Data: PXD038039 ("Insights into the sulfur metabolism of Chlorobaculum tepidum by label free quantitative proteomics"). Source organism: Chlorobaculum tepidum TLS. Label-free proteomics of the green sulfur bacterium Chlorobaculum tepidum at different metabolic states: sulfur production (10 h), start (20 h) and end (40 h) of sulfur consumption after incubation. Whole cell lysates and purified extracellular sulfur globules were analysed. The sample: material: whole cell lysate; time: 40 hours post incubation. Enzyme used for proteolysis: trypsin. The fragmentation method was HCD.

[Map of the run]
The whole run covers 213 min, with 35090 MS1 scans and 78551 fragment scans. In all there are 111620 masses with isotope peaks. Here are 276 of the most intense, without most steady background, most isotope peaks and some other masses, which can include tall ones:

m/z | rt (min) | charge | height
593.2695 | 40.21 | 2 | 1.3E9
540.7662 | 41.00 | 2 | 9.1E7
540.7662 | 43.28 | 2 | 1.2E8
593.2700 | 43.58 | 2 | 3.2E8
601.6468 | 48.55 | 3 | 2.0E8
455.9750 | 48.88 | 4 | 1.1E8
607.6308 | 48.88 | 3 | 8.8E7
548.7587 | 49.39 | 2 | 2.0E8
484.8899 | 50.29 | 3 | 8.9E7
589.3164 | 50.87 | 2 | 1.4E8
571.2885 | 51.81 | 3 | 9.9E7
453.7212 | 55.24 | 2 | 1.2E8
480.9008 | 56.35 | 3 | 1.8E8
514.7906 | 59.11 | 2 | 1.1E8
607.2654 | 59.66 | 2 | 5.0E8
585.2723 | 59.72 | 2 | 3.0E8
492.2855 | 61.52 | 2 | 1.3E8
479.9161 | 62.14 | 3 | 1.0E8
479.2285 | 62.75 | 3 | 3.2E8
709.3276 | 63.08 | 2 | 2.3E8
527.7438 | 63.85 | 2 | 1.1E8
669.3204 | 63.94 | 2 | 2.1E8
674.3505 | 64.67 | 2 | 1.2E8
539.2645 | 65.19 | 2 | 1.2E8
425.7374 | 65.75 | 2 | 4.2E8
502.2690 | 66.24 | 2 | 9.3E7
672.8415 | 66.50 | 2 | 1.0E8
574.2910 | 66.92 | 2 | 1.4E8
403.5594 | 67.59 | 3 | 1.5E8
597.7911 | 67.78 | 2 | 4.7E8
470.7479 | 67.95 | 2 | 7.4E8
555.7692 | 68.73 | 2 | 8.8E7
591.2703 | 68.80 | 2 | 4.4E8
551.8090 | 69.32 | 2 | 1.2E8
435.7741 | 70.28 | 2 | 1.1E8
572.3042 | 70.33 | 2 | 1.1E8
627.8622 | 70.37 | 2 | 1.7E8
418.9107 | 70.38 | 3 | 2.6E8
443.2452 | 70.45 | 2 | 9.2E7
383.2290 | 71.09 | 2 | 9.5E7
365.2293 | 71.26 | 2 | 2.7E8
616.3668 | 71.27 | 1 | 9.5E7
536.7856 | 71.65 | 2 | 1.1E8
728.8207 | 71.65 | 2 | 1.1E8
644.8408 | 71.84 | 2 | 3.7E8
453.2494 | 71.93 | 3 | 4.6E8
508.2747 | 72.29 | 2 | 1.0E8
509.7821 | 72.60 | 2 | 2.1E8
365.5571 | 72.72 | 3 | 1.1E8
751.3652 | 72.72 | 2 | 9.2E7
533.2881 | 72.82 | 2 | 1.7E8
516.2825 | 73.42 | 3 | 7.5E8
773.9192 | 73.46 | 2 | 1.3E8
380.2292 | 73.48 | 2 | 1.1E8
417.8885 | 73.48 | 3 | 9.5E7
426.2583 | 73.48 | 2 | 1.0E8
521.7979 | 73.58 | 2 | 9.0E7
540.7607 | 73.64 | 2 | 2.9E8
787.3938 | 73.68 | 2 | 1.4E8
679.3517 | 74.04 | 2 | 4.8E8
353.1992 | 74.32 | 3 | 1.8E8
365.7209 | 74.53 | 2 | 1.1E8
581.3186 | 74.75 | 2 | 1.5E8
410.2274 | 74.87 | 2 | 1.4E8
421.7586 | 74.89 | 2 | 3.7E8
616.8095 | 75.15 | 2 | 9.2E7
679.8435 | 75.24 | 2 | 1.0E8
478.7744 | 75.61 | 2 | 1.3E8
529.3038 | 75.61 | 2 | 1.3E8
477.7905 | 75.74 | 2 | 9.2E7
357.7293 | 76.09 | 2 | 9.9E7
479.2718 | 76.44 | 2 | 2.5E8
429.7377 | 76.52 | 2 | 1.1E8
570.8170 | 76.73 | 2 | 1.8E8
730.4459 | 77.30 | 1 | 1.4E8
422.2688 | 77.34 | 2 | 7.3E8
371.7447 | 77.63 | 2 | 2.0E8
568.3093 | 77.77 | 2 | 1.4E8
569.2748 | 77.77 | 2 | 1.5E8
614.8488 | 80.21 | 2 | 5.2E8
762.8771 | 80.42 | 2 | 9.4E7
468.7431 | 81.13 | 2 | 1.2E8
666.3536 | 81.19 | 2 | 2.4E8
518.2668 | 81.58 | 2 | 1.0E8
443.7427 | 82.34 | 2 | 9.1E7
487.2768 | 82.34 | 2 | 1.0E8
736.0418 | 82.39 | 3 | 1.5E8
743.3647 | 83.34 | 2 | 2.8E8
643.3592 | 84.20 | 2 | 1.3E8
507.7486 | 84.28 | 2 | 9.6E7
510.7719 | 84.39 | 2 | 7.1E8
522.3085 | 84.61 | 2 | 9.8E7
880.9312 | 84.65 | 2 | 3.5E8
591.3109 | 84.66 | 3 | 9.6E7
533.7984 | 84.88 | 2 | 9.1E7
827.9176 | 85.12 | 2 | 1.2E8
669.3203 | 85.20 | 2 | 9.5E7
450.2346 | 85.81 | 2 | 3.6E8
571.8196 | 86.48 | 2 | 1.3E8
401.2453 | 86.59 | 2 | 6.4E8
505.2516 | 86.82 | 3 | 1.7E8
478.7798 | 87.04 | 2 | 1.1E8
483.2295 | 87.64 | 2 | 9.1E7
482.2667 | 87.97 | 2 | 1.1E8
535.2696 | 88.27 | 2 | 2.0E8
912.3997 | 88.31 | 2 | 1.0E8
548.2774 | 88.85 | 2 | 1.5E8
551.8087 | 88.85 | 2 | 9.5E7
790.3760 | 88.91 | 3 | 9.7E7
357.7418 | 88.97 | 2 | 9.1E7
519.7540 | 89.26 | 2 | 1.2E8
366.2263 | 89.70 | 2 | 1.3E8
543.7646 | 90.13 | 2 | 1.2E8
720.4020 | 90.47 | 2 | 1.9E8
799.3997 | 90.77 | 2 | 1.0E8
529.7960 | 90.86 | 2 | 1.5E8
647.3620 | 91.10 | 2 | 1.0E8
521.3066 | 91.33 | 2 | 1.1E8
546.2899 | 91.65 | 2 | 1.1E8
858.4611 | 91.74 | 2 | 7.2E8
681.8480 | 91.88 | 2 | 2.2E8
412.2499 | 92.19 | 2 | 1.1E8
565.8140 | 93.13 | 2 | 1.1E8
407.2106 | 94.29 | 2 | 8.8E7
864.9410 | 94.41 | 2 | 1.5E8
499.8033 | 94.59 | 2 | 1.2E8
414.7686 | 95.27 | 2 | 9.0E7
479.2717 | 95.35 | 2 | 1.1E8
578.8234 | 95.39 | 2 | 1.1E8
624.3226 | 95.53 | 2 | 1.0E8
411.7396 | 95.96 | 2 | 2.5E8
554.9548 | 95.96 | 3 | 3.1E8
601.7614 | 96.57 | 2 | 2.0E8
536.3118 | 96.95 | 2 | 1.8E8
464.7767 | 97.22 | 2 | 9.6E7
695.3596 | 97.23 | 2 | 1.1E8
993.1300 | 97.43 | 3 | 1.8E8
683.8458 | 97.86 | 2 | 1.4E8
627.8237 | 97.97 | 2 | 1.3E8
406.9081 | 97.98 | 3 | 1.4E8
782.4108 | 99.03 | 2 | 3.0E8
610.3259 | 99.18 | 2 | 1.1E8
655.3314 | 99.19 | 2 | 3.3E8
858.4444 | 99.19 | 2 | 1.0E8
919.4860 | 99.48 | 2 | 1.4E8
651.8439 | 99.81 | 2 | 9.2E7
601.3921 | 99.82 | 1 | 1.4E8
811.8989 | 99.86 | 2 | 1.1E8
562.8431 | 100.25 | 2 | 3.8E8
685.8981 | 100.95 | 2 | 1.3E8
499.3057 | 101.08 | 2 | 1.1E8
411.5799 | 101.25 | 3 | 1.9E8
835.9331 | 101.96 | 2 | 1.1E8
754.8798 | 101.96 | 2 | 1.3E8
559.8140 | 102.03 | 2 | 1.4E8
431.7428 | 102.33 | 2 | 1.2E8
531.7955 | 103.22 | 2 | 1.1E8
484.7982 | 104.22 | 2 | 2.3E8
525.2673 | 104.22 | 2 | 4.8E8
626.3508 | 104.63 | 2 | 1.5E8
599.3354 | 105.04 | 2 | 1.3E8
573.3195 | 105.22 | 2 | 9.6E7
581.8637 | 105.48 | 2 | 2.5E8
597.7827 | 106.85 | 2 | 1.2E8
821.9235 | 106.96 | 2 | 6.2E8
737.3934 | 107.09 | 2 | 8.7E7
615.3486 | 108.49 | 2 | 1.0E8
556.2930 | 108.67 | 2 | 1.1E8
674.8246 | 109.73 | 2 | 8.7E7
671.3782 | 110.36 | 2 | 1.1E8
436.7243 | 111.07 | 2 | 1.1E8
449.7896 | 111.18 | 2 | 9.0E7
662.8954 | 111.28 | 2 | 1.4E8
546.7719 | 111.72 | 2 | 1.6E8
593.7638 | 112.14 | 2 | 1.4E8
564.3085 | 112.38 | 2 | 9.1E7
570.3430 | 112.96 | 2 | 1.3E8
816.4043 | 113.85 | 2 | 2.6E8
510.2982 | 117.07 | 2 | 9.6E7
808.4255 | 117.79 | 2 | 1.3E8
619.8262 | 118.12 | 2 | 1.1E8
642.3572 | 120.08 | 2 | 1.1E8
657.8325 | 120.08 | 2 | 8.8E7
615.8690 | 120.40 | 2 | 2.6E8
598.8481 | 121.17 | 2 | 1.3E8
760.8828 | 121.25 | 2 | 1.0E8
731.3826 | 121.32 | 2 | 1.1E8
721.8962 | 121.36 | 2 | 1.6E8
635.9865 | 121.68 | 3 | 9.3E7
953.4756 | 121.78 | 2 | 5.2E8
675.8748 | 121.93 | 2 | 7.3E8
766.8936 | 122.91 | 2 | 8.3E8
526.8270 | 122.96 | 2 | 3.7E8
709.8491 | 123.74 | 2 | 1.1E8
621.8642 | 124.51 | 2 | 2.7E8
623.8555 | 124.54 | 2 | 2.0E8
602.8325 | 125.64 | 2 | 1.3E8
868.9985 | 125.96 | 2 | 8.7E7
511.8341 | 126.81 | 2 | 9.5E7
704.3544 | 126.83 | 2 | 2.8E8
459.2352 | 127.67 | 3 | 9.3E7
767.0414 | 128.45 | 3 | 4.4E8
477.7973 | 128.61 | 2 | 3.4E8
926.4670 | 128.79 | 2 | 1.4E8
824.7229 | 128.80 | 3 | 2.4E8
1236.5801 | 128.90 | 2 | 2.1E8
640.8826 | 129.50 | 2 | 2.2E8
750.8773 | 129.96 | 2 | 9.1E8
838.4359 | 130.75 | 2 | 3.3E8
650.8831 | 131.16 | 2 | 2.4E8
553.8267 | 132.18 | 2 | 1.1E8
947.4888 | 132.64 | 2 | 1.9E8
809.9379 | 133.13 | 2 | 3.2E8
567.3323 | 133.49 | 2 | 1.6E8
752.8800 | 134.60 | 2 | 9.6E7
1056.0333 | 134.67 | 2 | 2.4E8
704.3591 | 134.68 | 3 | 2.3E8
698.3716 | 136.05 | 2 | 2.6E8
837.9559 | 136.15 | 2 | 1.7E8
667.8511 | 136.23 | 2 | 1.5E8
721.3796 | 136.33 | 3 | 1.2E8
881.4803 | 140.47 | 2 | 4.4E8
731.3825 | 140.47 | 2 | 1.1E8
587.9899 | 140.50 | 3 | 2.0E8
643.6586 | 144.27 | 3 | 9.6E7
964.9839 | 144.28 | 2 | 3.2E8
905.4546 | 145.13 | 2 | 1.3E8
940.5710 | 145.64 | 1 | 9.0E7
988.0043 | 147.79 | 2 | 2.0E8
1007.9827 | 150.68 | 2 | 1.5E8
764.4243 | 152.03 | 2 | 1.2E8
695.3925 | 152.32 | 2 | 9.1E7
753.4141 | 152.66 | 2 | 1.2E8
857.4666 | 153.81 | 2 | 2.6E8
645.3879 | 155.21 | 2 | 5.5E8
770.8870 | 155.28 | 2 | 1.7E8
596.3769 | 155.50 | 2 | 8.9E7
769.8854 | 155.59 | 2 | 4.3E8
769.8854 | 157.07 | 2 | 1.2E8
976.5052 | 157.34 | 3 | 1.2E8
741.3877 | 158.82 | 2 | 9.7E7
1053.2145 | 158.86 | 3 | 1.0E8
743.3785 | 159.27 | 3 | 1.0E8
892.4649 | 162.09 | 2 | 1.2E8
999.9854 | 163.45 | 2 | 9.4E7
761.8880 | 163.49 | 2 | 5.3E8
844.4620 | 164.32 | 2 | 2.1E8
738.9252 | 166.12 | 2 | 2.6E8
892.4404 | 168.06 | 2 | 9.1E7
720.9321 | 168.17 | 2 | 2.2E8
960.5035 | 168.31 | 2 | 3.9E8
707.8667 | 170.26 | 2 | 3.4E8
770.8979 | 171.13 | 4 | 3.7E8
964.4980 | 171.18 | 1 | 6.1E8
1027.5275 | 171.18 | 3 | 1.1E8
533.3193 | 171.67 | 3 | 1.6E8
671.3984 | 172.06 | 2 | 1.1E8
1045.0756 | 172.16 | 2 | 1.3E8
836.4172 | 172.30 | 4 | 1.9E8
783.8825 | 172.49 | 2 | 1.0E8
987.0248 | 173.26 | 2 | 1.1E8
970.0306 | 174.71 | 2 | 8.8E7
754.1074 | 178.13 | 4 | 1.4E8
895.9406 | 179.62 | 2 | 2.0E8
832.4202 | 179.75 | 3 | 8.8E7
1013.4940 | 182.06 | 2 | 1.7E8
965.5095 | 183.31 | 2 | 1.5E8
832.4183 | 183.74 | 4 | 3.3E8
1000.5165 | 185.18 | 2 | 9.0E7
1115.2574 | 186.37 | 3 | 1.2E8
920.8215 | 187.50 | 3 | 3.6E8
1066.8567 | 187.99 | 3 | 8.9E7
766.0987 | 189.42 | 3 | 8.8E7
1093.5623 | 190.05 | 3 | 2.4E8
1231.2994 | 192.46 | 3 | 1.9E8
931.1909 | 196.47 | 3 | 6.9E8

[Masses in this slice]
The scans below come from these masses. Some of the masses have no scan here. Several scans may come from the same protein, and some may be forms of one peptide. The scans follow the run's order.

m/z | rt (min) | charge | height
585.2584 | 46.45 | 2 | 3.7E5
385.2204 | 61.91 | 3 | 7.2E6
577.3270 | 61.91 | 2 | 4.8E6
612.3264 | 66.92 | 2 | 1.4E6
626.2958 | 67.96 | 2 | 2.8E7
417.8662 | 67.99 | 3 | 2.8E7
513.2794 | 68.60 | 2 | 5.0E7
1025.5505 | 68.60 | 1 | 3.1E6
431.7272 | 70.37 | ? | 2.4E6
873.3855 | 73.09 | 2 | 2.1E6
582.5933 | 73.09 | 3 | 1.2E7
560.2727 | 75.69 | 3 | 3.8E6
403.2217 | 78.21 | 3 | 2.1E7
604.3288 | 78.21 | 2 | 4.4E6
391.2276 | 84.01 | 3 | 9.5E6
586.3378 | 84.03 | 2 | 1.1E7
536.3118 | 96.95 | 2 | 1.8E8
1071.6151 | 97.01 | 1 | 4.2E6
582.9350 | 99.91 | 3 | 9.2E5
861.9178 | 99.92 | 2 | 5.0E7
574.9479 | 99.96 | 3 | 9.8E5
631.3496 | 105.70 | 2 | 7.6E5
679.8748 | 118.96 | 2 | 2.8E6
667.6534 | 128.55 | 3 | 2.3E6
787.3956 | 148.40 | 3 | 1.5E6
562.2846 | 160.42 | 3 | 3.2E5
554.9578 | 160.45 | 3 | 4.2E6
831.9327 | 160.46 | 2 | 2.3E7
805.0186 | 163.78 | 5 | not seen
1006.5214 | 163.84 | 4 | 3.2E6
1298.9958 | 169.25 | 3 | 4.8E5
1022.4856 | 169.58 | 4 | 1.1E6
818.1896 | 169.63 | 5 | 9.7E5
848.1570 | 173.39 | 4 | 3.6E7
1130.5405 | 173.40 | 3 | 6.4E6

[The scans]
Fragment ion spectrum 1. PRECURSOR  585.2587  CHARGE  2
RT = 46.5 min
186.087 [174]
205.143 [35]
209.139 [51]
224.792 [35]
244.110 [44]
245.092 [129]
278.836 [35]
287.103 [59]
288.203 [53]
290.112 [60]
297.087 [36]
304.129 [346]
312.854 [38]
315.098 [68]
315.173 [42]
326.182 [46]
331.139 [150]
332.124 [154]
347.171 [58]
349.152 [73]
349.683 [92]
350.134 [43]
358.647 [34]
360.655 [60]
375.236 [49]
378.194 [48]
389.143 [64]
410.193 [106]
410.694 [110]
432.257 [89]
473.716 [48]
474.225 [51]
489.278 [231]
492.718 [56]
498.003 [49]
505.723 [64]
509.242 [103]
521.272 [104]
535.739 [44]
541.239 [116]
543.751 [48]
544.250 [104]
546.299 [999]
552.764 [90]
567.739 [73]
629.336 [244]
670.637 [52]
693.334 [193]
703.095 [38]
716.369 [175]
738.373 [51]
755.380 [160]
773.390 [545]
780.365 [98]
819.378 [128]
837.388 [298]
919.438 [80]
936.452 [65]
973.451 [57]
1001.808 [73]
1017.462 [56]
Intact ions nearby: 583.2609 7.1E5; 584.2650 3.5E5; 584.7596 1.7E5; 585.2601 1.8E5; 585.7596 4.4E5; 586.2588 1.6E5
Call: not identified

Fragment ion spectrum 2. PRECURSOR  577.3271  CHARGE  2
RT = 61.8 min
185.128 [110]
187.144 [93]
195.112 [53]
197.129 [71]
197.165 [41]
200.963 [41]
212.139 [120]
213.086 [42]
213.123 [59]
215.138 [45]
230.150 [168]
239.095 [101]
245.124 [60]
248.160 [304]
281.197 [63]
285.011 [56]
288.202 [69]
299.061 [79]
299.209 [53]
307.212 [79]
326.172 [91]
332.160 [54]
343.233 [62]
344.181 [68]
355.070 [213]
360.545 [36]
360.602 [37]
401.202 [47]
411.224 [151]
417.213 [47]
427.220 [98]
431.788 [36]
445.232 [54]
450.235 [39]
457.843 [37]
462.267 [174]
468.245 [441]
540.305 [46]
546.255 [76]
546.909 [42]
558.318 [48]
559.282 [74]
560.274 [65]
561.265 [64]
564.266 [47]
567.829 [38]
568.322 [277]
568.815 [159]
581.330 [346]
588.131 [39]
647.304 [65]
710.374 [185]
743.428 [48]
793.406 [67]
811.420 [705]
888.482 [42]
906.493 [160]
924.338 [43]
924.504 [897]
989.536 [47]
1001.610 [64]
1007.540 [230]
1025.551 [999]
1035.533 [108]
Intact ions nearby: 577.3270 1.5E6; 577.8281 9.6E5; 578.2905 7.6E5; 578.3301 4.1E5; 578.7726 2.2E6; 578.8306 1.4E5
Call: KTITEIGYTK
Probability correct: 99%
Source protein: S-adenosylmethionine synthase (metK, Q8KEG7)
Labelled peaks:
- 248.160: y2
- 411.224: y3
- 468.245: y4
- 581.330: y5
- 710.374: y6
- 811.420: y7
- 924.504: y8
- 1025.551: y9
- 230.150: b2
- 343.233: b3
- 743.428: b7
- 906.493: b8
- 1007.540: b9
- 450.235: y4-H2O
- 793.406: y7-H2O
- 212.139: b2-H2O
- 213.123: b2-NH3
- 888.482: b8-H2O
- 445.232: b8-NH3++
- 989.536: b9-H2O
- 568.322: p-H2O++
- 568.815: p-NH3++
- 187.144: int. TI-CO
- 197.129: int. TI-H2O
- 215.138: int. TI
- 326.172: int. ITE-H2O
- 344.181: int. ITE
- 401.202: int. TEIG

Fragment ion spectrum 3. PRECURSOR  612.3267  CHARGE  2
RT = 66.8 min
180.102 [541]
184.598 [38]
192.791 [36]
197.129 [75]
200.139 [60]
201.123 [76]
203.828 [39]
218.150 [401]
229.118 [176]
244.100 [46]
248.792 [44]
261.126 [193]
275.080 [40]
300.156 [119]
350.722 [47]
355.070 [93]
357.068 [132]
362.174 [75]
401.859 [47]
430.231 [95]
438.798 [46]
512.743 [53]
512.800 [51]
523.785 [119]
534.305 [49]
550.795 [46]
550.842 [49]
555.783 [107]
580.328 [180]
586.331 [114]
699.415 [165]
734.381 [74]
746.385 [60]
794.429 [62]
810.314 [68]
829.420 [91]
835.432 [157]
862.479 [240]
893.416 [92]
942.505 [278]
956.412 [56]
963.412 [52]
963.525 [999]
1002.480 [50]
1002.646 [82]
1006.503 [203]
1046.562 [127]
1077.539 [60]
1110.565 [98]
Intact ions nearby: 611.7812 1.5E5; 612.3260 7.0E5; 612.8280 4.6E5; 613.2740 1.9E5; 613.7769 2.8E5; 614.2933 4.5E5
Call: IM[Oxidation]TYLRPDAK
Probability correct: 99%
Source protein: S-adenosylmethionine synthase (metK, Q8KEG7)
Labelled peaks:
- 218.150: y2
- 430.231: y4
- 586.331: y5
- 699.415: y6
- 862.479: y7
- 963.525: y8
- 1110.565: y9
- 555.783: y9++
- 261.126: b2
- 362.174: b3
- 794.429: b6
- 1006.503: b8
- 1077.539: b9
- 200.139: y2-H2O
- 201.123: y2-NH3
- 1046.562: y9-CH4SO
- 523.785: y9-CH4SO++
- 197.129: b2-CH4SO
- 942.505: b8-CH4SO
- 580.328: p-CH4SO++
- 534.305: int. TYLR

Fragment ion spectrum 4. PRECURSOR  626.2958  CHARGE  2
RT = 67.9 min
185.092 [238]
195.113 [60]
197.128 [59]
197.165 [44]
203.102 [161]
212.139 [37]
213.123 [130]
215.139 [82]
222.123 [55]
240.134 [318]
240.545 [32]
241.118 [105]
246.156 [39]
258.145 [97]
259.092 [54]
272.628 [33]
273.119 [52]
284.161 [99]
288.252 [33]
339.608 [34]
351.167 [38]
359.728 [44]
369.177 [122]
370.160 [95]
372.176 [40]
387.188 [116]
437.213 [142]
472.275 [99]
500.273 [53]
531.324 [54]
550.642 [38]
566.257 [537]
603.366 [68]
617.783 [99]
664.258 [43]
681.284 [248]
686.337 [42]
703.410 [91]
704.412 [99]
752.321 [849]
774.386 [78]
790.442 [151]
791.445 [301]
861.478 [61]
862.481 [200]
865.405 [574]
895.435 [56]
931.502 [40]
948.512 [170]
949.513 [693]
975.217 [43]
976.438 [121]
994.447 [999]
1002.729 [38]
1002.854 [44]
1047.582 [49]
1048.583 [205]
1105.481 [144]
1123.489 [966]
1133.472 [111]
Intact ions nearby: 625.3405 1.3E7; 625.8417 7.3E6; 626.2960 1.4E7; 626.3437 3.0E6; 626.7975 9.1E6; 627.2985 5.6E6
Call: KEEIADEFDR
Probability correct: 99%
Source protein: S-adenosylmethionine synthase (metK, Q8KEG7)
Labelled peaks:
- 437.213: y3
- 566.257: y4
- 681.284: y5
- 752.321: y6
- 865.405: y7
- 994.447: y8
- 1123.489: y9
- 258.145: b2
- 387.188: b3
- 500.273: b4
- 686.337: b6
- 273.119: y2-NH3
- 664.258: y5-NH3
- 976.438: y8-H2O
- 1105.481: y9-H2O
- 240.134: b2-H2O
- 241.118: b2-NH3
- 369.177: b3-H2O
- 370.160: b3-NH3
- 472.275: a4
- 617.783: p-NH3++
- 259.092: int. EE
- 372.176: int. EEI
Further peaks fit a co-eluting peptide: TTVSASTATAIAR (2+), giving b2 203.102, y2 246.156, y5 531.324, y7 703.410, y8 790.442, y9 861.478, y10 948.512, y11 1047.582

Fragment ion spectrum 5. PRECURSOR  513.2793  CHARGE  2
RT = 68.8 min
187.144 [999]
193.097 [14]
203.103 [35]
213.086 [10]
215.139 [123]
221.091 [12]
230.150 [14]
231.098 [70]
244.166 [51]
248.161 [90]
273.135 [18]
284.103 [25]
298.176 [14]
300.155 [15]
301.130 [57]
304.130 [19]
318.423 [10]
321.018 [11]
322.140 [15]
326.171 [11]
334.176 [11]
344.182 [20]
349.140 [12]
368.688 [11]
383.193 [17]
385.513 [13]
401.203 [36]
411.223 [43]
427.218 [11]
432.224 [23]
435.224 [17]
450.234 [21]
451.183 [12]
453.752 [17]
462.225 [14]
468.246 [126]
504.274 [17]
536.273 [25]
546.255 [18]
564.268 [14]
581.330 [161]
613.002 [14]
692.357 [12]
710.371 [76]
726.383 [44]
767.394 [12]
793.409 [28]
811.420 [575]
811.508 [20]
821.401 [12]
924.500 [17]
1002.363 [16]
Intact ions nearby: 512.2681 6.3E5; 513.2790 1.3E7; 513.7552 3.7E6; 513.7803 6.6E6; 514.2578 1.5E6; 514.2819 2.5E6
Relative to scan 2, the neutral mass is about 128.10 Da lighter. Shared peaks include that scan's y2, y3, y4, y5, y6, y7 and y8. Shifted by that mass: that scan's b3 to 215.139 (b2 here).
Call: TITEIGYTK
Probability correct: 99%
Source protein: S-adenosylmethionine synthase (metK, Q8KEG7)
Labelled peaks:
- 248.161: y2
- 411.223: y3
- 468.246: y4
- 581.330: y5
- 710.371: y6
- 811.420: y7
- 924.500: y8
- 215.139: b2
- 230.150: y2-H2O
- 450.234: y4-H2O
- 692.357: y6-H2O
- 793.409: y7-H2O
- 453.752: y8-H2O++
- 298.176: b3-H2O
- 427.218: b4-H2O
- 187.144: a2
- 504.274: p-H2O++
- 193.097: int. GY-CO
- 203.103: int. TE-CO
- 213.086: int. TE-H2O
- 221.091: int. GY
- 231.098: int. TE
- 300.155: int. EIG
- 304.130: int. GYT-H2O
- 322.140: int. GYT
- 326.171: int. ITE-H2O
- 334.176: int. IGY
- 344.182: int. ITE
- 401.203: int. TEIG
- 435.224: int. IGYT

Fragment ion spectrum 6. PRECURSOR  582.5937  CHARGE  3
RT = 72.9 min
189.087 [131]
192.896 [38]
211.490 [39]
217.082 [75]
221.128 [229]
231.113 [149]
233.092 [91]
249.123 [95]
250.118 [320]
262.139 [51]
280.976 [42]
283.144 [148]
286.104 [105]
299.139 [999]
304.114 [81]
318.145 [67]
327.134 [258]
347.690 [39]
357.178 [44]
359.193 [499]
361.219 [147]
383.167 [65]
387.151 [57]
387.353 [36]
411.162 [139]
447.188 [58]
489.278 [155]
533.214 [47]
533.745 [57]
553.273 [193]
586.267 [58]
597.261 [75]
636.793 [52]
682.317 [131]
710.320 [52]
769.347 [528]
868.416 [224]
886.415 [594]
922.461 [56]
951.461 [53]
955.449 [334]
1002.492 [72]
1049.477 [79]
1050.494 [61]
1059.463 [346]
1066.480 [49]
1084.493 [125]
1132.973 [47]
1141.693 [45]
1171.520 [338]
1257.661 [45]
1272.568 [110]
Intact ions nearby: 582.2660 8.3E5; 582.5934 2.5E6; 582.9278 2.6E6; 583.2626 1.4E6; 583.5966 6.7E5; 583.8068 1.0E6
Call: YYFTSESVSEGHPDK
Probability correct: 99%
Source protein: S-adenosylmethionine synthase (metK, Q8KEG7)
Labelled peaks:
- 262.139: y2
- 359.193: y3
- 553.273: y5
- 682.317: y6
- 769.347: y7
- 868.416: y8
- 955.449: y9
- 1084.493: y10
- 1171.520: y11
- 586.267: y11++
- 1272.568: y12
- 636.793: y12++
- 710.320: y13++
- 327.134: b2
- 1066.480: y10-H2O
- 533.745: y10-H2O++
- 299.139: a2
- 189.087: int. TS
- 217.082: int. SE
- 221.128: int. FT-CO
- 231.113: int. FT-H2O
- 249.123: int. FT
- 286.104: int. SES-H2O
- 304.114: int. SES
- 411.162: int. SEGH

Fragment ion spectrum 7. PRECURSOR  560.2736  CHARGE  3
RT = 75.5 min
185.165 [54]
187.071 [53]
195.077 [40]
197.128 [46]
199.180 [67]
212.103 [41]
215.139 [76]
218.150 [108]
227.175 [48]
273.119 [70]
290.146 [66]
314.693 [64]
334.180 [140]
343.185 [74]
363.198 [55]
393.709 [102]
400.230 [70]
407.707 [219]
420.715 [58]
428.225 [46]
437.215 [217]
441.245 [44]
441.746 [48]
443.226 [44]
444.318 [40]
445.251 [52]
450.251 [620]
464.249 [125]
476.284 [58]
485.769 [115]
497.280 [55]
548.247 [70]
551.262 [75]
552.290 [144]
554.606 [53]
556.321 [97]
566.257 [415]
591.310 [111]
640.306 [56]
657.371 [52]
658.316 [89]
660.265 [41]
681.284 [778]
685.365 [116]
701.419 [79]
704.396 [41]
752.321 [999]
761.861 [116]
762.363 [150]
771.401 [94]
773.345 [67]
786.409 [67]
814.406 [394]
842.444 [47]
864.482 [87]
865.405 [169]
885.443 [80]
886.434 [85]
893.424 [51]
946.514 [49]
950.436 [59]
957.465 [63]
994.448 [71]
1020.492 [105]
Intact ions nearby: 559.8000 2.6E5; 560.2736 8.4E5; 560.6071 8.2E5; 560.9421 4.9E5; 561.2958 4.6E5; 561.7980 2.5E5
Against scan 4, this peptide measures about 427.22 Da heavier. Shared peaks include that scan's y3, y4, y5, y6, y7 and y8. Moved by the same mass: that scan's b2 to 685.365 (b6 here), b3 to 814.406 (b7 here).
Call: GVDRKEEIADEFDR
Probability correct: 99%
Source protein: S-adenosylmethionine synthase (metK, Q8KEG7)
Labelled peaks:
- 290.146: y2
- 437.215: y3
- 566.257: y4
- 681.284: y5
- 752.321: y6
- 865.405: y7
- 994.448: y8
- 761.861: y12++
- 428.225: b4
- 556.321: b5
- 685.365: b6
- 343.185: b6++
- 814.406: b7
- 407.707: b7++
- 464.249: b8++
- 273.119: y2-NH3
- 548.247: y4-H2O
- 334.180: b6-H2O++
- 400.230: a4
- 657.371: a6
- 786.409: a7
- 187.071: int. AD
- 762.363: y12++ isotope

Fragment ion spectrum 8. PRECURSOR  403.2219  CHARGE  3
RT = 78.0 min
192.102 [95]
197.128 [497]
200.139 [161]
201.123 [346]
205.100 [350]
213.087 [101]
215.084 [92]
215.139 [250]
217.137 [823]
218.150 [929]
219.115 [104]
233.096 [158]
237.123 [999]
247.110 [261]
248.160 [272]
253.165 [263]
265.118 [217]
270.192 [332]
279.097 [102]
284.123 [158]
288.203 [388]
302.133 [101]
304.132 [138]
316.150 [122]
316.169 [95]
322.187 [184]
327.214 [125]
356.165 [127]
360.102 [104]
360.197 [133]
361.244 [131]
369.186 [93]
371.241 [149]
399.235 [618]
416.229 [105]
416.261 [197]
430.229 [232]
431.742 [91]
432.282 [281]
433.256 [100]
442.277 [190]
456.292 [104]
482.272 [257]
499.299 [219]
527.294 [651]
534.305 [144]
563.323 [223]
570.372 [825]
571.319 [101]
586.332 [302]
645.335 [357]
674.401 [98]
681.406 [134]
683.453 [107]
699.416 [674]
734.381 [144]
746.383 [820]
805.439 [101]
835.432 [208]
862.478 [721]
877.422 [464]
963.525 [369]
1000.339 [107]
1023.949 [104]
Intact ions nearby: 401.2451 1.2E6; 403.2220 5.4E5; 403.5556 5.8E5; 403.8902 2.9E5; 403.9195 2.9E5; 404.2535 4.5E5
Compared with scan 3, this peptide measures about 15.99 Da lighter. The peaks in common include scan 3's y2, y4, y5, y6, y7 and y8.
Call: IMTYLRPDAK
Probability correct: 99%
Source protein: S-adenosylmethionine synthase (metK, Q8KEG7)
Labelled peaks:
- 218.150: y2
- 430.229: y4
- 586.332: y5
- 699.416: y6
- 862.478: y7
- 431.742: y7++
- 963.525: y8
- 482.272: y8++
- 200.139: y2-H2O
- 201.123: y2-NH3
- 316.150: y3-NH3
- 681.406: y6-H2O
- 217.137: a2
- 284.123: int. PDA
- 369.186: int. RPD
- 433.256: int. YLR
- 534.305: int. TYLR
Further peaks fit a co-eluting peptide: RLEQIGLRPK (3+), giving b2 270.192, b3 399.235, b4 527.294, y5 570.372, y6 683.453

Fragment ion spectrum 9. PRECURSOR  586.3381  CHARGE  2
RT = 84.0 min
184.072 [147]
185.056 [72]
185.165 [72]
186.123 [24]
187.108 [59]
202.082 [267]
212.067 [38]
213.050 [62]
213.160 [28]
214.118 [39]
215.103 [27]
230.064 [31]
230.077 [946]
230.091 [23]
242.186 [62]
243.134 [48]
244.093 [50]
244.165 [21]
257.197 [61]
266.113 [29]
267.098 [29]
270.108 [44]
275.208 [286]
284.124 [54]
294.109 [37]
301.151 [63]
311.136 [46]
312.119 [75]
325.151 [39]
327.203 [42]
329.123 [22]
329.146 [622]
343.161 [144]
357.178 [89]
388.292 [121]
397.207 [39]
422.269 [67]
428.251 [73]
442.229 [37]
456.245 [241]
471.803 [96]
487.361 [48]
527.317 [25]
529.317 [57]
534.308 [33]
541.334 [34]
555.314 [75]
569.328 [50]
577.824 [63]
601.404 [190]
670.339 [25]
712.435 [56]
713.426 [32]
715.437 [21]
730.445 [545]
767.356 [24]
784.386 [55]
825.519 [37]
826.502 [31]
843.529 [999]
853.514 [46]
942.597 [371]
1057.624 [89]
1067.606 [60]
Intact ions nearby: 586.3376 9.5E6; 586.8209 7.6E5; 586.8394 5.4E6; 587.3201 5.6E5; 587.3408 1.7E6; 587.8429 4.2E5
Call: NDVIENVIKK
Probability correct: 99%
Source protein: S-adenosylmethionine synthase (metK, Q8KEG7)
Labelled peaks:
- 275.208: y2
- 388.292: y3
- 487.361: y4
- 601.404: y5
- 730.445: y6
- 843.529: y7
- 422.269: y7++
- 942.597: y8
- 471.803: y8++
- 1057.624: y9
- 529.317: y9++
- 230.077: b2
- 329.146: b3
- 442.229: b4
- 784.386: b7
- 257.197: y2-H2O
- 712.435: y6-H2O
- 713.426: y6-NH3
- 825.519: y7-H2O
- 826.502: y7-NH3
- 212.067: b2-H2O
- 213.050: b2-NH3
- 311.136: b3-H2O
- 312.119: b3-NH3
- 767.356: b7-NH3
- 202.082: a2
- 301.151: a3
- 577.824: p-NH3++
- 185.165: int. VI-CO
- 186.123: int. NV-CO
- 187.108: int. DV-CO
- 213.160: int. VI
- 214.118: int. NV
- 215.103: int. DV
- 242.186: int. IK
- 243.134: int. IE
- 244.093: int. EN
- 325.151: int. ENV-H2O
- 327.203: int. NVI
- 343.161: int. ENV
- 357.178: int. IEN
- 456.245: int. VIEN

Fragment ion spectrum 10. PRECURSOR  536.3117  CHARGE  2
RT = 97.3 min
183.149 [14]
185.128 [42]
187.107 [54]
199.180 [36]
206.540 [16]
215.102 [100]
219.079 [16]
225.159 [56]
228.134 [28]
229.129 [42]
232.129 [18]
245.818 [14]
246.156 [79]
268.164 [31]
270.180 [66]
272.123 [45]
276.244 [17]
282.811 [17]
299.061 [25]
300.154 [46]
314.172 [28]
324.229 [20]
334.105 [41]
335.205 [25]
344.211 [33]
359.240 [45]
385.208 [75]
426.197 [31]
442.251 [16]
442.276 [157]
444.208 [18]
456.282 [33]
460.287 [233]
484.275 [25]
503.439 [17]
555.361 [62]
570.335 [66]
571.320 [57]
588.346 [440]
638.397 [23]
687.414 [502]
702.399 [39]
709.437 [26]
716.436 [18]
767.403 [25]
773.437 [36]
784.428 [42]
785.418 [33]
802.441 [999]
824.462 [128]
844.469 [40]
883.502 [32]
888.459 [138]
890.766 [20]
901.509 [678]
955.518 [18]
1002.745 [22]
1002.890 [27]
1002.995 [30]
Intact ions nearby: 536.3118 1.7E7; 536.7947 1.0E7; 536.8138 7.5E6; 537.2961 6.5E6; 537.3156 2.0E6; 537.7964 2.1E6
Call: GIVDVQTIAR
Probability correct: 99%
Source protein: S-adenosylmethionine synthase (metK, Q8KEG7)
Labelled peaks:
- 246.156: y2
- 359.240: y3
- 460.287: y4
- 588.346: y5
- 687.414: y6
- 344.211: y6++
- 802.441: y7
- 901.509: y8
- 270.180: b3
- 385.208: b4
- 484.275: b5
- 229.129: y2-NH3
- 442.276: y4-H2O
- 570.335: y5-H2O
- 571.320: y5-NH3
- 335.205: y6-H2O++
- 784.428: y7-H2O
- 785.418: y7-NH3
- 883.502: y8-H2O
- 442.251: y8-H2O++
- 456.282: a5
- 187.107: int. VD-CO
- 215.102: int. VD
- 228.134: int. VQ
- 314.172: int. VDV
- 444.208: int. DVQT
Further peaks fit a co-eluting peptide: AIDAM[Oxidation]IPIGR (2+), giving b2 185.128, b3 300.154, y5 555.361, y6 702.399, y7 773.437, y8 888.459

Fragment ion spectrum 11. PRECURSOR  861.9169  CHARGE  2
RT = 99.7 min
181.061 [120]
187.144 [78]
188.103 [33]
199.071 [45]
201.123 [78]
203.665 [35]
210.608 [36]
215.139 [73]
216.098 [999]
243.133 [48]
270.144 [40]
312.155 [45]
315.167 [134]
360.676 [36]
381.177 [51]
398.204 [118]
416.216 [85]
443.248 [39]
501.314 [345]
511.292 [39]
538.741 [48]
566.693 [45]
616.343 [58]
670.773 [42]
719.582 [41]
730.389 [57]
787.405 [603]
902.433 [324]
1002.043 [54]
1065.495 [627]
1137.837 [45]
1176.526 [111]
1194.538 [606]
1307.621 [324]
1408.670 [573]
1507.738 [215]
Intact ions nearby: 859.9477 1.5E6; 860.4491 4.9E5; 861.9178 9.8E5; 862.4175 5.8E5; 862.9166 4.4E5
Call: SQVTLEYDGNDNVLR
Probability correct: 99%
Source protein: S-adenosylmethionine synthase (metK, Q8KEG7)
Labelled peaks:
- 501.314: y4
- 616.343: y5
- 730.389: y6
- 787.405: y7
- 902.433: y8
- 1065.495: y9
- 1194.538: y10
- 1307.621: y11
- 1408.670: y12
- 1507.738: y13
- 216.098: b2
- 315.167: b3
- 416.216: b4
- 1176.526: y10-H2O
- 199.071: b2-NH3
- 398.204: b4-H2O
- 511.292: b5-H2O
- 188.103: a2
- 187.144: int. TL-CO
- 201.123: int. VT
- 215.139: int. TL
- 243.133: int. LE
- 443.248: int. VTLE

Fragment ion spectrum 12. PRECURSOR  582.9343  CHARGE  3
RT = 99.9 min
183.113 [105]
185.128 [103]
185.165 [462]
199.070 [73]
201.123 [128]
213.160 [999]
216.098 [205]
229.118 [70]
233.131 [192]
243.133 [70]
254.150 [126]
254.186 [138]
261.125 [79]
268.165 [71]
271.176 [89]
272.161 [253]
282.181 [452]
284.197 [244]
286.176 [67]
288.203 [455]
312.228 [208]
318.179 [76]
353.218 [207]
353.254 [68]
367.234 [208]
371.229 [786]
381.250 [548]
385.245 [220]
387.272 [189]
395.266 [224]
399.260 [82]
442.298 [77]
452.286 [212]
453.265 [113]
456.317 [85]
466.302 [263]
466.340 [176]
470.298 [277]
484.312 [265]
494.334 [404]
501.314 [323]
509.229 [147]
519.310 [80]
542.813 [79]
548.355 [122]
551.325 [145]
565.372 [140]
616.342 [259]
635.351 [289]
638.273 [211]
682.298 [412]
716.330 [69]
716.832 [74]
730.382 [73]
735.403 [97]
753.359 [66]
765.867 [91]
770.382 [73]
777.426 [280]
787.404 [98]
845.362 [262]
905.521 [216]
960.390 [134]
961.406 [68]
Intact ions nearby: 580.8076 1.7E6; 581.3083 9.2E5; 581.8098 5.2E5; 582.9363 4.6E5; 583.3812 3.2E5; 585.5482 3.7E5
Against scan 11, this peptide measures about 23.96 Da heavier. Recurring here: scan 11's b2, y4, y5, y6 and y7.
Call: SQVTLEYDGNDNVLR and an aluminium ion in place of three protons (+23.958 Da), position not fixed by the fragments
Probability correct: 90%
Source protein: S-adenosylmethionine synthase (metK, Q8KEG7)
Labelled peaks:
- 288.203: y2
- 387.272: y3
- 501.314: y4
- 616.342: y5
- 730.382: y6
- 787.404: y7
- 216.098: b2
- 682.298: b6
- 845.362: b7
- 960.390: b8
- 271.176: y2-NH3
- 770.382: y7-NH3
- 199.070: b2-NH3

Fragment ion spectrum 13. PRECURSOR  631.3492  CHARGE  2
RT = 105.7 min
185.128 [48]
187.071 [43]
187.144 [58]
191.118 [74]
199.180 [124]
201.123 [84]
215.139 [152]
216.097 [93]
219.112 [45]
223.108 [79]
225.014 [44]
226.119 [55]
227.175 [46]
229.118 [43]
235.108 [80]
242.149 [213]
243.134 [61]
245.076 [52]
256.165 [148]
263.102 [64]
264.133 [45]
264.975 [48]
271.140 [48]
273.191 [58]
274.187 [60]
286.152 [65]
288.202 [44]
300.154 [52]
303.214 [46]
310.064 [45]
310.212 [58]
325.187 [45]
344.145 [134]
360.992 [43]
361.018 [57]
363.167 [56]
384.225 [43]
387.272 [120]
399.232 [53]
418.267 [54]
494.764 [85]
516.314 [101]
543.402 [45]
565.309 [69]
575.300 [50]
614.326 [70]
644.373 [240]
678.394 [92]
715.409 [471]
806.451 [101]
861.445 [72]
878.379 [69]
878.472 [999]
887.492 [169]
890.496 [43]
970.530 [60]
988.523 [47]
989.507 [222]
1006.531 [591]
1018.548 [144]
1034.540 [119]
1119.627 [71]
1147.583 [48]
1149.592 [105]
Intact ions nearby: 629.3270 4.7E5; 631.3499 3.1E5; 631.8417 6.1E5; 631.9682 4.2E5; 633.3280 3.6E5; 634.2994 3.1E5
Call: AAIQYAQELVR
Probability correct: 99%
Source protein: S-adenosylmethionine synthase (metK, Q8KEG7)
Labelled peaks:
- 274.187: y2
- 387.272: y3
- 516.314: y4
- 644.373: y5
- 715.409: y6
- 878.472: y7
- 1006.531: y8
- 1119.627: y9
- 256.165: b3
- 384.225: b4
- 861.445: y7-NH3
- 989.507: y8-NH3
- 494.764: y8-H2O++
- 185.128: int. AI
- 215.139: int. EL-CO
- 235.108: int. YA
- 242.149: int. IQ
- 243.134: int. EL
- 363.167: int. QYA

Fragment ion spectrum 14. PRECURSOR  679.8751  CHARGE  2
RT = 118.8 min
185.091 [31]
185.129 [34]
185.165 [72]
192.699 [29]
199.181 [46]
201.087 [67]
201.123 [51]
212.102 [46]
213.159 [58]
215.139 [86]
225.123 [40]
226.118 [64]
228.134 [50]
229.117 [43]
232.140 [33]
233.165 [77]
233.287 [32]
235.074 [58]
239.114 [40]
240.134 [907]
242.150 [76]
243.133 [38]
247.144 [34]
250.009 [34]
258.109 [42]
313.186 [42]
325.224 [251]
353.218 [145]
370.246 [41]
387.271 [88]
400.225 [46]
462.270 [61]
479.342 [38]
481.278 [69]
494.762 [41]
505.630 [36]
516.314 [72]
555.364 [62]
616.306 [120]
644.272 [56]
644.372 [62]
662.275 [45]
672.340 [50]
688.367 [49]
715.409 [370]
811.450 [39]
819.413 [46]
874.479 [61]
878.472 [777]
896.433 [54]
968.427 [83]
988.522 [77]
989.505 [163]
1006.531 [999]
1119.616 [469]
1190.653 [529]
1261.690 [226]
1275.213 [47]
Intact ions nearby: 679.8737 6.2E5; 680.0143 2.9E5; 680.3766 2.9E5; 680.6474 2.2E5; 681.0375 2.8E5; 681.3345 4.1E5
Against scan 13, the neutral mass is about 97.05 Da heavier. Recurring here: that scan's y3, y4, y5, y6, y7, y8 and y9. Shifted by that mass: scan 13's b3 to 353.218 (b4 here), b4 to 481.278 (b5 here).
Call: PAAIQYAQELVR
Probability correct: 99%
Source protein: S-adenosylmethionine synthase (metK, Q8KEG7)
Labelled peaks:
- 387.271: y3
- 516.314: y4
- 644.372: y5
- 715.409: y6
- 878.472: y7
- 1006.531: y8
- 1119.616: y9
- 1190.653: y10
- 1261.690: y11
- 240.134: b3
- 353.218: b4
- 481.278: b5
- 370.246: y3-NH3
- 988.522: y8-H2O
- 989.505: y8-NH3
- 494.762: y8-H2O++
- 325.224: a4
- 185.129: int. AI
- 185.165: int. LV-CO
- 213.159: int. LV
- 215.139: int. EL-CO
- 225.123: int. EL-H2O
- 242.150: int. IQ
- 243.133: int. EL
- 258.109: int. QE
- 313.186: int. AIQ

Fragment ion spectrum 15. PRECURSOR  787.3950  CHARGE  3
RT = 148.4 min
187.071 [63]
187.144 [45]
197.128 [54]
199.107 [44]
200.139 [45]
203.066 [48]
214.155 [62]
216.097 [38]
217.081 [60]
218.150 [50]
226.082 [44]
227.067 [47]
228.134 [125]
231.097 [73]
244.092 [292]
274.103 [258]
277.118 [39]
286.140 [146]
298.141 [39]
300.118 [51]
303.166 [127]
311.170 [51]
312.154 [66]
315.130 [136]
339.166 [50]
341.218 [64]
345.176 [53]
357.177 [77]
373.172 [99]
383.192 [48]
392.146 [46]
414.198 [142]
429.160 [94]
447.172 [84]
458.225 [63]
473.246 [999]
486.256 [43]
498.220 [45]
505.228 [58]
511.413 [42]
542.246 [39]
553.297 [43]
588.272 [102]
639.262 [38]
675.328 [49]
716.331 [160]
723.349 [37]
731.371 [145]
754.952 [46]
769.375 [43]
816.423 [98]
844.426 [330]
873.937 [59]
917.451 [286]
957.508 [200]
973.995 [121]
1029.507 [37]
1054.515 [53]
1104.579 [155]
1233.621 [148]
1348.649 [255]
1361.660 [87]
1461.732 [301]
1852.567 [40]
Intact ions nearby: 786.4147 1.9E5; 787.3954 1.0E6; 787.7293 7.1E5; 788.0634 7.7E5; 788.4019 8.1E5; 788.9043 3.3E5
Call: VADQISDAVLDEFIKQDPNSR
Probability correct: 99%
Source protein: S-adenosylmethionine synthase (metK, Q8KEG7)
Labelled peaks:
- 473.246: y4
- 588.272: y5
- 716.331: y6
- 844.426: y7
- 957.508: y8
- 1104.579: y9
- 1233.621: y10
- 1348.649: y11
- 1461.732: y12
- 731.371: y12++
- 816.423: y14++
- 873.937: y15++
- 917.451: y16++
- 973.995: y17++
- 286.140: b3
- 414.198: b4
- 1029.507: y18-NH3++
- 187.071: int. AD
- 203.066: int. SD
- 216.097: int. DQ-CO
- 244.092: int. DQ
- 274.103: int. SDA
- 277.118: int. EF
- 315.130: int. ADQ
- 357.177: int. DQI
- 373.172: int. SDAV
- 392.146: int. DEF
- 505.228: int. LDEF

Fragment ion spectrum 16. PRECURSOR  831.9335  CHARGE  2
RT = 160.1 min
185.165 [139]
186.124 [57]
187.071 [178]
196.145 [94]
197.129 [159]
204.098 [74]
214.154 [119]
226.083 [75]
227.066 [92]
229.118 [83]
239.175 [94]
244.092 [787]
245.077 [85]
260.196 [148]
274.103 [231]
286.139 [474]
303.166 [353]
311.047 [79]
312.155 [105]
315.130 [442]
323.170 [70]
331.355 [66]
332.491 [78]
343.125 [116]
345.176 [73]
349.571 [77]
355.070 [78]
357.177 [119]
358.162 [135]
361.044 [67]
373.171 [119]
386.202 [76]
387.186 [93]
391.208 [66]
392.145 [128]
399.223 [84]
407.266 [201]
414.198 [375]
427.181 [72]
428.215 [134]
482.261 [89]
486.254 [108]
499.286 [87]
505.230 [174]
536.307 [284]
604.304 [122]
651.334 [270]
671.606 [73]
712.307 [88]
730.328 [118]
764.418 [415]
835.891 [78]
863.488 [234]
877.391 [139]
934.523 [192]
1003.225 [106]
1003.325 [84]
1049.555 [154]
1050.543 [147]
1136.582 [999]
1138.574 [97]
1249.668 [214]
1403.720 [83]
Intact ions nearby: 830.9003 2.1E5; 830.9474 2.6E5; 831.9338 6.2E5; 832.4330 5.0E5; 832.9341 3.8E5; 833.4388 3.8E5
Compared with scan 15, this peptide measures about 697.31 Da lighter. Recurring here: that scan's b3 and b4. Moved by the same mass: that scan's y8 to 260.196 (y2 here), y9 to 407.266 (y3 here), y10 to 536.307 (y4 here), y11 to 651.334 (y5 here), y12 to 764.418 (y6 here).
Call: VADQISDAVLDEFIK
Probability correct: 99%
Source protein: S-adenosylmethionine synthase (metK, Q8KEG7)
Labelled peaks:
- 260.196: y2
- 407.266: y3
- 536.307: y4
- 651.334: y5
- 764.418: y6
- 863.488: y7
- 934.523: y8
- 1049.555: y9
- 1136.582: y10
- 1249.668: y11
- 286.139: b3
- 414.198: b4
- 712.307: b7-NH3
- 386.202: a4
- 274.103: int. SDA
- 315.130: int. ADQ
- 357.177: int. DQI
- 358.162: int. LDE
- 373.171: int. SDAV
- 387.186: int. ISDA
- 392.145: int. DEF
- 399.223: int. DAVL
- 428.215: int. ADQI
- 505.230: int. LDEF

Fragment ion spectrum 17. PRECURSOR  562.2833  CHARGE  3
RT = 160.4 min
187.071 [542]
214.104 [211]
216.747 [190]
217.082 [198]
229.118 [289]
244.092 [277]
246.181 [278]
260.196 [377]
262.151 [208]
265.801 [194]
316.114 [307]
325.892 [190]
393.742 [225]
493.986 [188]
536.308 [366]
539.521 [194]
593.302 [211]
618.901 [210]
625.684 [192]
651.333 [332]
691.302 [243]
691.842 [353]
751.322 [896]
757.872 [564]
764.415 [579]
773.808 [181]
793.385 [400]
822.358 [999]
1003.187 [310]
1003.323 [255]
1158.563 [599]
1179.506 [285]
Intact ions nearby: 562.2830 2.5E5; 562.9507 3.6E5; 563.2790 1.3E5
Compared with scan 16, this peptide measures about 21.98 Da heavier. The peaks in common include that scan's y2, y4, y5 and y6. Shifted by that mass: scan 16's y10 to 1158.563.
Call: VADQISDAVLDEFIK with a sodium ion in place of a proton (+21.982 Da) (unlocalised)
Probability correct: 90%
Source protein: S-adenosylmethionine synthase (metK, Q8KEG7)
Labelled peaks:
- 260.196: y2
- 536.308: y4
- 651.333: y5
- 764.415: y6
- 1158.563: y10
- 757.872: y13++
- 793.385: y14++
- 751.322: b7
- 822.358: b8
- 691.842: y12-NH3++
- 187.071: int. AD
- 229.118: int. LD
- 244.092: int. DQ

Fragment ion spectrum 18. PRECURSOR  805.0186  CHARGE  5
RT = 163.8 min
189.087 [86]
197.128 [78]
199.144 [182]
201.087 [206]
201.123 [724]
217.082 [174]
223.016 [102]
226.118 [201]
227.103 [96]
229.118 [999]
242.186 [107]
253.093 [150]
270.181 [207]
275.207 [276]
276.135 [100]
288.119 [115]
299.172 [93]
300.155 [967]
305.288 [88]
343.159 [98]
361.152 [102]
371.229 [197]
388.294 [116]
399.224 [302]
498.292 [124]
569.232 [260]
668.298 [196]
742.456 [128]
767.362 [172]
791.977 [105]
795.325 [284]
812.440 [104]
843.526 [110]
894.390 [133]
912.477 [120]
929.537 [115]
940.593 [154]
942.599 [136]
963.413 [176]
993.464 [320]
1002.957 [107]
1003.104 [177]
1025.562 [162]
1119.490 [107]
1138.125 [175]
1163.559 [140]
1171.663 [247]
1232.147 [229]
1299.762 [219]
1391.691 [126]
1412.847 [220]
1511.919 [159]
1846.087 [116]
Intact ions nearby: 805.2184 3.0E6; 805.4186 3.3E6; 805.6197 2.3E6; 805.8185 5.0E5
Relative to scan 9, the neutral mass is about 2849.39 Da heavier. Shared peaks include scan 9's y2, y3, y7 and y8.
Call: VEAVVVSTQHDPEPAGMSEAEFQAVIKNDVIENVIKK
Probability correct: 90%
Source protein: S-adenosylmethionine synthase (metK, Q8KEG7)
Labelled peaks:
- 275.207: y2
- 388.294: y3
- 843.526: y7
- 942.599: y8
- 1171.663: y10
- 1299.762: y11
- 1412.847: y12
- 1511.919: y13
- 791.977: y14++
- 929.537: y16++
- 229.118: b2
- 300.155: b3
- 399.224: b4
- 498.292: b5
- 1391.691: b13
- 201.123: a2
- 371.229: a4
- 189.087: int. ST
- 199.144: int. VV
- 201.087: int. EA
- 217.082: int. SE
- 226.118: int. PAG
- 227.103: int. PE
- 242.186: int. IK
- 253.093: int. HD
- 270.181: int. AVV
- 276.135: int. FQ
- 288.119: int. SEA
- 299.172: int. QAV
- 343.159: int. ENV

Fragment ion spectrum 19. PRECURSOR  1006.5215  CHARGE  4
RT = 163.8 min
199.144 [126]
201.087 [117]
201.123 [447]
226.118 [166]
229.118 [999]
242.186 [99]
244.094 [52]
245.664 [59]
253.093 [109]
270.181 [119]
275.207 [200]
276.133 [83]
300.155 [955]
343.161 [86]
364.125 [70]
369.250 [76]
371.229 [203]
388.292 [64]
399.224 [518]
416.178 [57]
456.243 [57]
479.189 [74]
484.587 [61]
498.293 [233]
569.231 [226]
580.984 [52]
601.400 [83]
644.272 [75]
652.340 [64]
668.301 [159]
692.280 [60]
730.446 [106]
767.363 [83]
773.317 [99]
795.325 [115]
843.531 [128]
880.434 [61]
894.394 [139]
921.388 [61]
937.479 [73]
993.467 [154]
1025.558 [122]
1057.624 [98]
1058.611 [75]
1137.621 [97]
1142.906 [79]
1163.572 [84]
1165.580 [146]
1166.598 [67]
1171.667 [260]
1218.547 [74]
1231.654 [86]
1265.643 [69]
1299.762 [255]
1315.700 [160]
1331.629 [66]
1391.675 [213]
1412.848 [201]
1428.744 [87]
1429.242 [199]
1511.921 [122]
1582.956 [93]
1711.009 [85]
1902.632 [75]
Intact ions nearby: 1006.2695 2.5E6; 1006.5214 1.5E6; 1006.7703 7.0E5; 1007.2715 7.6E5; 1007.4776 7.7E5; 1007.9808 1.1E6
Call: VEAVVVSTQHDPEPAGMSEAEFQAVIKNDVIENVIKK as its M+2 isotope
Probability correct: 99%
Source protein: S-adenosylmethionine synthase (metK, Q8KEG7)
Labelled peaks:
- 275.207: y2
- 388.292: y3
- 601.400: y5
- 730.446: y6
- 843.531: y7
- 1057.624: y9
- 1171.667: y10
- 1299.762: y11
- 1412.848: y12
- 1511.921: y13
- 1582.956: y14
- 1711.009: y15
- 1137.621: y20++
- 1231.654: y22++
- 1315.700: y24++
- 1428.744: y26++
- 229.118: b2
- 300.155: b3
- 399.224: b4
- 498.293: b5
- 1165.580: b11
- 1391.675: b13
- 201.123: a2
- 371.229: a4
- 199.144: int. VV
- 201.087: int. EA
- 226.118: int. PAG
- 242.186: int. IK
- 244.094: int. EN
- 253.093: int. HD
- 270.181: int. AVV
- 276.133: int. FQ
- 343.161: int. ENV
- 369.250: int. AVVV
- 456.243: int. VIEN
- 479.189: int. HDPE
- 1429.242: y26++ isotope

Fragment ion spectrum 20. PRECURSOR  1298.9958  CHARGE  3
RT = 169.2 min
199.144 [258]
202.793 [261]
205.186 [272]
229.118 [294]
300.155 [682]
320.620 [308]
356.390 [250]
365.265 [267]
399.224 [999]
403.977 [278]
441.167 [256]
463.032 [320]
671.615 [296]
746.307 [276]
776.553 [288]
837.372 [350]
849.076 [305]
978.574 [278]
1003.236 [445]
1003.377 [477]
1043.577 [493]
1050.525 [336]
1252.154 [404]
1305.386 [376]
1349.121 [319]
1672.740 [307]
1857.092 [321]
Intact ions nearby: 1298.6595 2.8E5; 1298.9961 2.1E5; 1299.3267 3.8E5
Call: VEAVVVSTQHDPEPAGMSEAEFQAVIKNDVIENVIK as its M+2 isotope
Probability correct: 50%
Lower-ranked matches: none of these (50%)
Source protein: S-adenosylmethionine synthase (metK, Q8KEG7), if the peptide is right
Labelled peaks:
- 1043.577: y9
- 229.118: b2
- 300.155: b3
- 399.224: b4

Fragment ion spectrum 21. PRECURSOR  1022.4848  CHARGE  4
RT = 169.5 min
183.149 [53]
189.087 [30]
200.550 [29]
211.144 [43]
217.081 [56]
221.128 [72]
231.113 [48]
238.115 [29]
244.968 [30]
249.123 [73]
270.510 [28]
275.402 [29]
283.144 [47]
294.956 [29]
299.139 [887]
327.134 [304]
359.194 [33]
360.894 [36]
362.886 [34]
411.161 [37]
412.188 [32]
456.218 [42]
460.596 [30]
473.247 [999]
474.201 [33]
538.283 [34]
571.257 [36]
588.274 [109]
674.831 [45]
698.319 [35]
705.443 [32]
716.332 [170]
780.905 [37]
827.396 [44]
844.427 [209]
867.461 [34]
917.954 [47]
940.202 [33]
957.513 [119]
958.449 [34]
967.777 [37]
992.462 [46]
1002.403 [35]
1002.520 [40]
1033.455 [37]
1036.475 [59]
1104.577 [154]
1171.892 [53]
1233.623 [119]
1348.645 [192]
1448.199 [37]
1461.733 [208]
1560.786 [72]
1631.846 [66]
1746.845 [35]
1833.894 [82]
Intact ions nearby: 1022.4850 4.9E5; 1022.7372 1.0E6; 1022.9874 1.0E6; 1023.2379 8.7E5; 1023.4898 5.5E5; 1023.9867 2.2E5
Compared with scan 15, this peptide measures about 1726.75 Da heavier. The peaks in common include that scan's y5, y6, y7, y8, y9, y10, y11 and y12.
Call: YYFTSESVSEGHPDKVADQISDAVLDEFIKQDPNSR
Probability correct: 90%
Source protein: S-adenosylmethionine synthase (metK, Q8KEG7)
Labelled peaks:
- 473.247: y4
- 588.274: y5
- 716.332: y6
- 844.427: y7
- 957.513: y8
- 1104.577: y9
- 1233.623: y10
- 1348.645: y11
- 674.831: y11++
- 1461.733: y12
- 1560.786: y13
- 780.905: y13++
- 1631.846: y14
- 1746.845: y15
- 1833.894: y16
- 327.134: b2
- 474.201: b3
- 456.218: y4-NH3
- 698.319: y6-H2O
- 827.396: y7-NH3
- 299.139: a2
- 189.087: int. TS
- 217.081: int. SE
- 221.128: int. FT-CO
- 231.113: int. FT-H2O
- 249.123: int. FT
- 411.161: int. SEGH
- 412.188: int. YFT

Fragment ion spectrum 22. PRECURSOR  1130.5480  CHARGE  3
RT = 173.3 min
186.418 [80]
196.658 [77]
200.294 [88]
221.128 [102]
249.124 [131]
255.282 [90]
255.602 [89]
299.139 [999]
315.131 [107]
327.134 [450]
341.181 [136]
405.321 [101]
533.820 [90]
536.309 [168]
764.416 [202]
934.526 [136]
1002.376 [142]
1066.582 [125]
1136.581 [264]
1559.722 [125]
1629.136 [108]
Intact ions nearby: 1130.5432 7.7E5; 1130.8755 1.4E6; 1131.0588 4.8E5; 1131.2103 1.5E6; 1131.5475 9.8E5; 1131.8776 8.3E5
Compared with scan 16, the neutral mass is about 1726.77 Da heavier. Shared peaks include scan 16's y4, y6, y8 and y10.
Call: YYFTSESVSEGHPDKVADQISDAVLDEFIK
Probability correct: 60%
Lower-ranked matches: none of these (40%)
Source protein: S-adenosylmethionine synthase (metK, Q8KEG7), if the peptide is right
Labelled peaks:
- 536.309: y4
- 764.416: y6
- 934.526: y8
- 1136.581: y10
- 327.134: b2
- 299.139: a2
- 221.128: int. FT-CO
- 249.124: int. FT
- 315.131: int. ADQ
- 341.181: int. PDK

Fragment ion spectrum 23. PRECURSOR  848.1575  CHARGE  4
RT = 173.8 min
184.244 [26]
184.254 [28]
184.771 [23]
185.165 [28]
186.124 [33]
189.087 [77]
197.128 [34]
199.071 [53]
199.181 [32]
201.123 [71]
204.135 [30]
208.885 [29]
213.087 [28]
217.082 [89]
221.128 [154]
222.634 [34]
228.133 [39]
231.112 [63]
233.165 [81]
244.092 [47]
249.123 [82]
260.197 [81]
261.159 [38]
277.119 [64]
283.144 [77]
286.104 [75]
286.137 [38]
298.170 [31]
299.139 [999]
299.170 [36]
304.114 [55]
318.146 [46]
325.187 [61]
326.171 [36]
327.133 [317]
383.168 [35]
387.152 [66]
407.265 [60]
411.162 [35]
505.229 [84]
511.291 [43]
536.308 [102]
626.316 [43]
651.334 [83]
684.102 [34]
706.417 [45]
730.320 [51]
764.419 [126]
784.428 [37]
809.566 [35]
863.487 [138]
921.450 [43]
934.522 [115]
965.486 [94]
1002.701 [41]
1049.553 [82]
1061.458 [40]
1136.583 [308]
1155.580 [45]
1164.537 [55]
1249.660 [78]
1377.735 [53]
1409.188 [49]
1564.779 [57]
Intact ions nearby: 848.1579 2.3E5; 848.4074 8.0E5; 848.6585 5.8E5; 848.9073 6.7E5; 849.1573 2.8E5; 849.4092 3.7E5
Relative to scan 21, the neutral mass is about 697.31 Da lighter. Recurring here: scan 21's b2. Shifted by that mass, divided by the ion's charge: that scan's y8 to 260.197 (y2 here), y9 to 407.265 (y3 here), y10 to 536.308 (y4 here), y11 to 651.334 (y5 here), y11++ to 326.171 (y5++ here).
Call: YYFTSESVSEGHPDKVADQISDAVLDEFIK
Probability correct: 90%
Source protein: S-adenosylmethionine synthase (metK, Q8KEG7)
Labelled peaks:
- 260.197: y2
- 407.265: y3
- 204.135: y3++
- 536.308: y4
- 651.334: y5
- 326.171: y5++
- 764.419: y6
- 863.487: y7
- 934.522: y8
- 1049.553: y9
- 1136.583: y10
- 1249.660: y11
- 1377.735: y12
- 327.133: b2
- 299.139: a2
- 189.087: int. TS
- 199.071: int. SE-H2O
- 201.123: int. IS
- 213.087: int. PD
- 217.082: int. SE
- 221.128: int. FT-CO
- 231.112: int. FT-H2O
- 233.165: int. FI-CO
- 244.092: int. DQ
- 249.123: int. FT
- 261.159: int. FI
- 277.119: int. EF
- 286.104: int. SES-H2O
- 286.137: int. VAD
- 304.114: int. SES
- 411.162: int. SEGH
- 505.229: int. LDEF
- 511.291: int. PDKVA
- 626.316: int. PDKVAD

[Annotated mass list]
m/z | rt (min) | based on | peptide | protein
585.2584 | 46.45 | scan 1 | unassigned | -
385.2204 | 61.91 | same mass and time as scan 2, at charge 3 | KTITEIGYTK | metK
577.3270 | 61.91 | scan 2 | KTITEIGYTK | metK
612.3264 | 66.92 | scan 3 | IM[Oxidation]TYLRPDAK | metK
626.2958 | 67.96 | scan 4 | KEEIADEFDR | metK
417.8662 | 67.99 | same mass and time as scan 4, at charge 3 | KEEIADEFDR | metK
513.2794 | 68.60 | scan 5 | TITEIGYTK | metK
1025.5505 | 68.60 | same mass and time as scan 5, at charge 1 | TITEIGYTK | metK
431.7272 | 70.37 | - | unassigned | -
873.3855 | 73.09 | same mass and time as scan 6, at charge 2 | YYFTSESVSEGHPDK | metK
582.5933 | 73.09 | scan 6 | YYFTSESVSEGHPDK | metK
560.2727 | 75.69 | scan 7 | GVDRKEEIADEFDR | metK
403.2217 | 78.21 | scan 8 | IMTYLRPDAK | metK
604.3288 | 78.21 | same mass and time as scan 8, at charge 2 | IMTYLRPDAK | metK
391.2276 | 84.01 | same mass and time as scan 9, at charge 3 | NDVIENVIKK | metK
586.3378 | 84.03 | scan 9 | NDVIENVIKK | metK
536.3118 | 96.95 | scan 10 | GIVDVQTIAR | metK
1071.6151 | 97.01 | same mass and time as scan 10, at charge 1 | GIVDVQTIAR | metK
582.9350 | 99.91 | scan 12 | SQVTLEYDGNDNVLR, carrying an aluminium ion in place of three protons (+23.958 Da) at an undetermined site | metK
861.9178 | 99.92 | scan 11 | SQVTLEYDGNDNVLR | metK
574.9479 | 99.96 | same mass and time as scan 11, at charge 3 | SQVTLEYDGNDNVLR | metK
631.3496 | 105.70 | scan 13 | AAIQYAQELVR | metK
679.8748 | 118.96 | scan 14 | PAAIQYAQELVR | metK
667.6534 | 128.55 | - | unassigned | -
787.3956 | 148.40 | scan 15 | VADQISDAVLDEFIKQDPNSR | metK
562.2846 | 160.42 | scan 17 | VADQISDAVLDEFIK with a sodium ion in place of a proton (+21.982 Da) (unlocalised) | metK
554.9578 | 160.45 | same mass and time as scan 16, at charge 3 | VADQISDAVLDEFIK | metK
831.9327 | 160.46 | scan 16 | VADQISDAVLDEFIK | metK
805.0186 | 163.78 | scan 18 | VEAVVVSTQHDPEPAGMSEAEFQAVIKNDVIENVIKK | metK
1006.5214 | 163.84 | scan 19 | VEAVVVSTQHDPEPAGMSEAEFQAVIKNDVIENVIKK as its M+2 isotope | metK
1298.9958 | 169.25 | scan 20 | VEAVVVSTQHDPEPAGMSEAEFQAVIKNDVIENVIK as its M+2 isotope (uncertain) | metK, if the peptide is right
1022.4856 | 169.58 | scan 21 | YYFTSESVSEGHPDKVADQISDAVLDEFIKQDPNSR | metK
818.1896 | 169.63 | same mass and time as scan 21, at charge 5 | YYFTSESVSEGHPDKVADQISDAVLDEFIKQDPNSR | metK
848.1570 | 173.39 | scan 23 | YYFTSESVSEGHPDKVADQISDAVLDEFIK | metK
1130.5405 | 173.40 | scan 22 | YYFTSESVSEGHPDKVADQISDAVLDEFIK (uncertain) | metK, if the peptide is right

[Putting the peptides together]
- Scans 2, 3, 4, 5, 6, 7, 8, 9, 10, 11, 12, 13, 14, 15, 16, 17, 18, 19, 21 and 23: 16 peptides of S-adenosylmethionine synthase (metK, Q8KEG7). These scans cover residues 6-41, 63-82, 108-121, 143-154 and 165-226 of its 404 residues. Scans 20 and 22 may belong here too.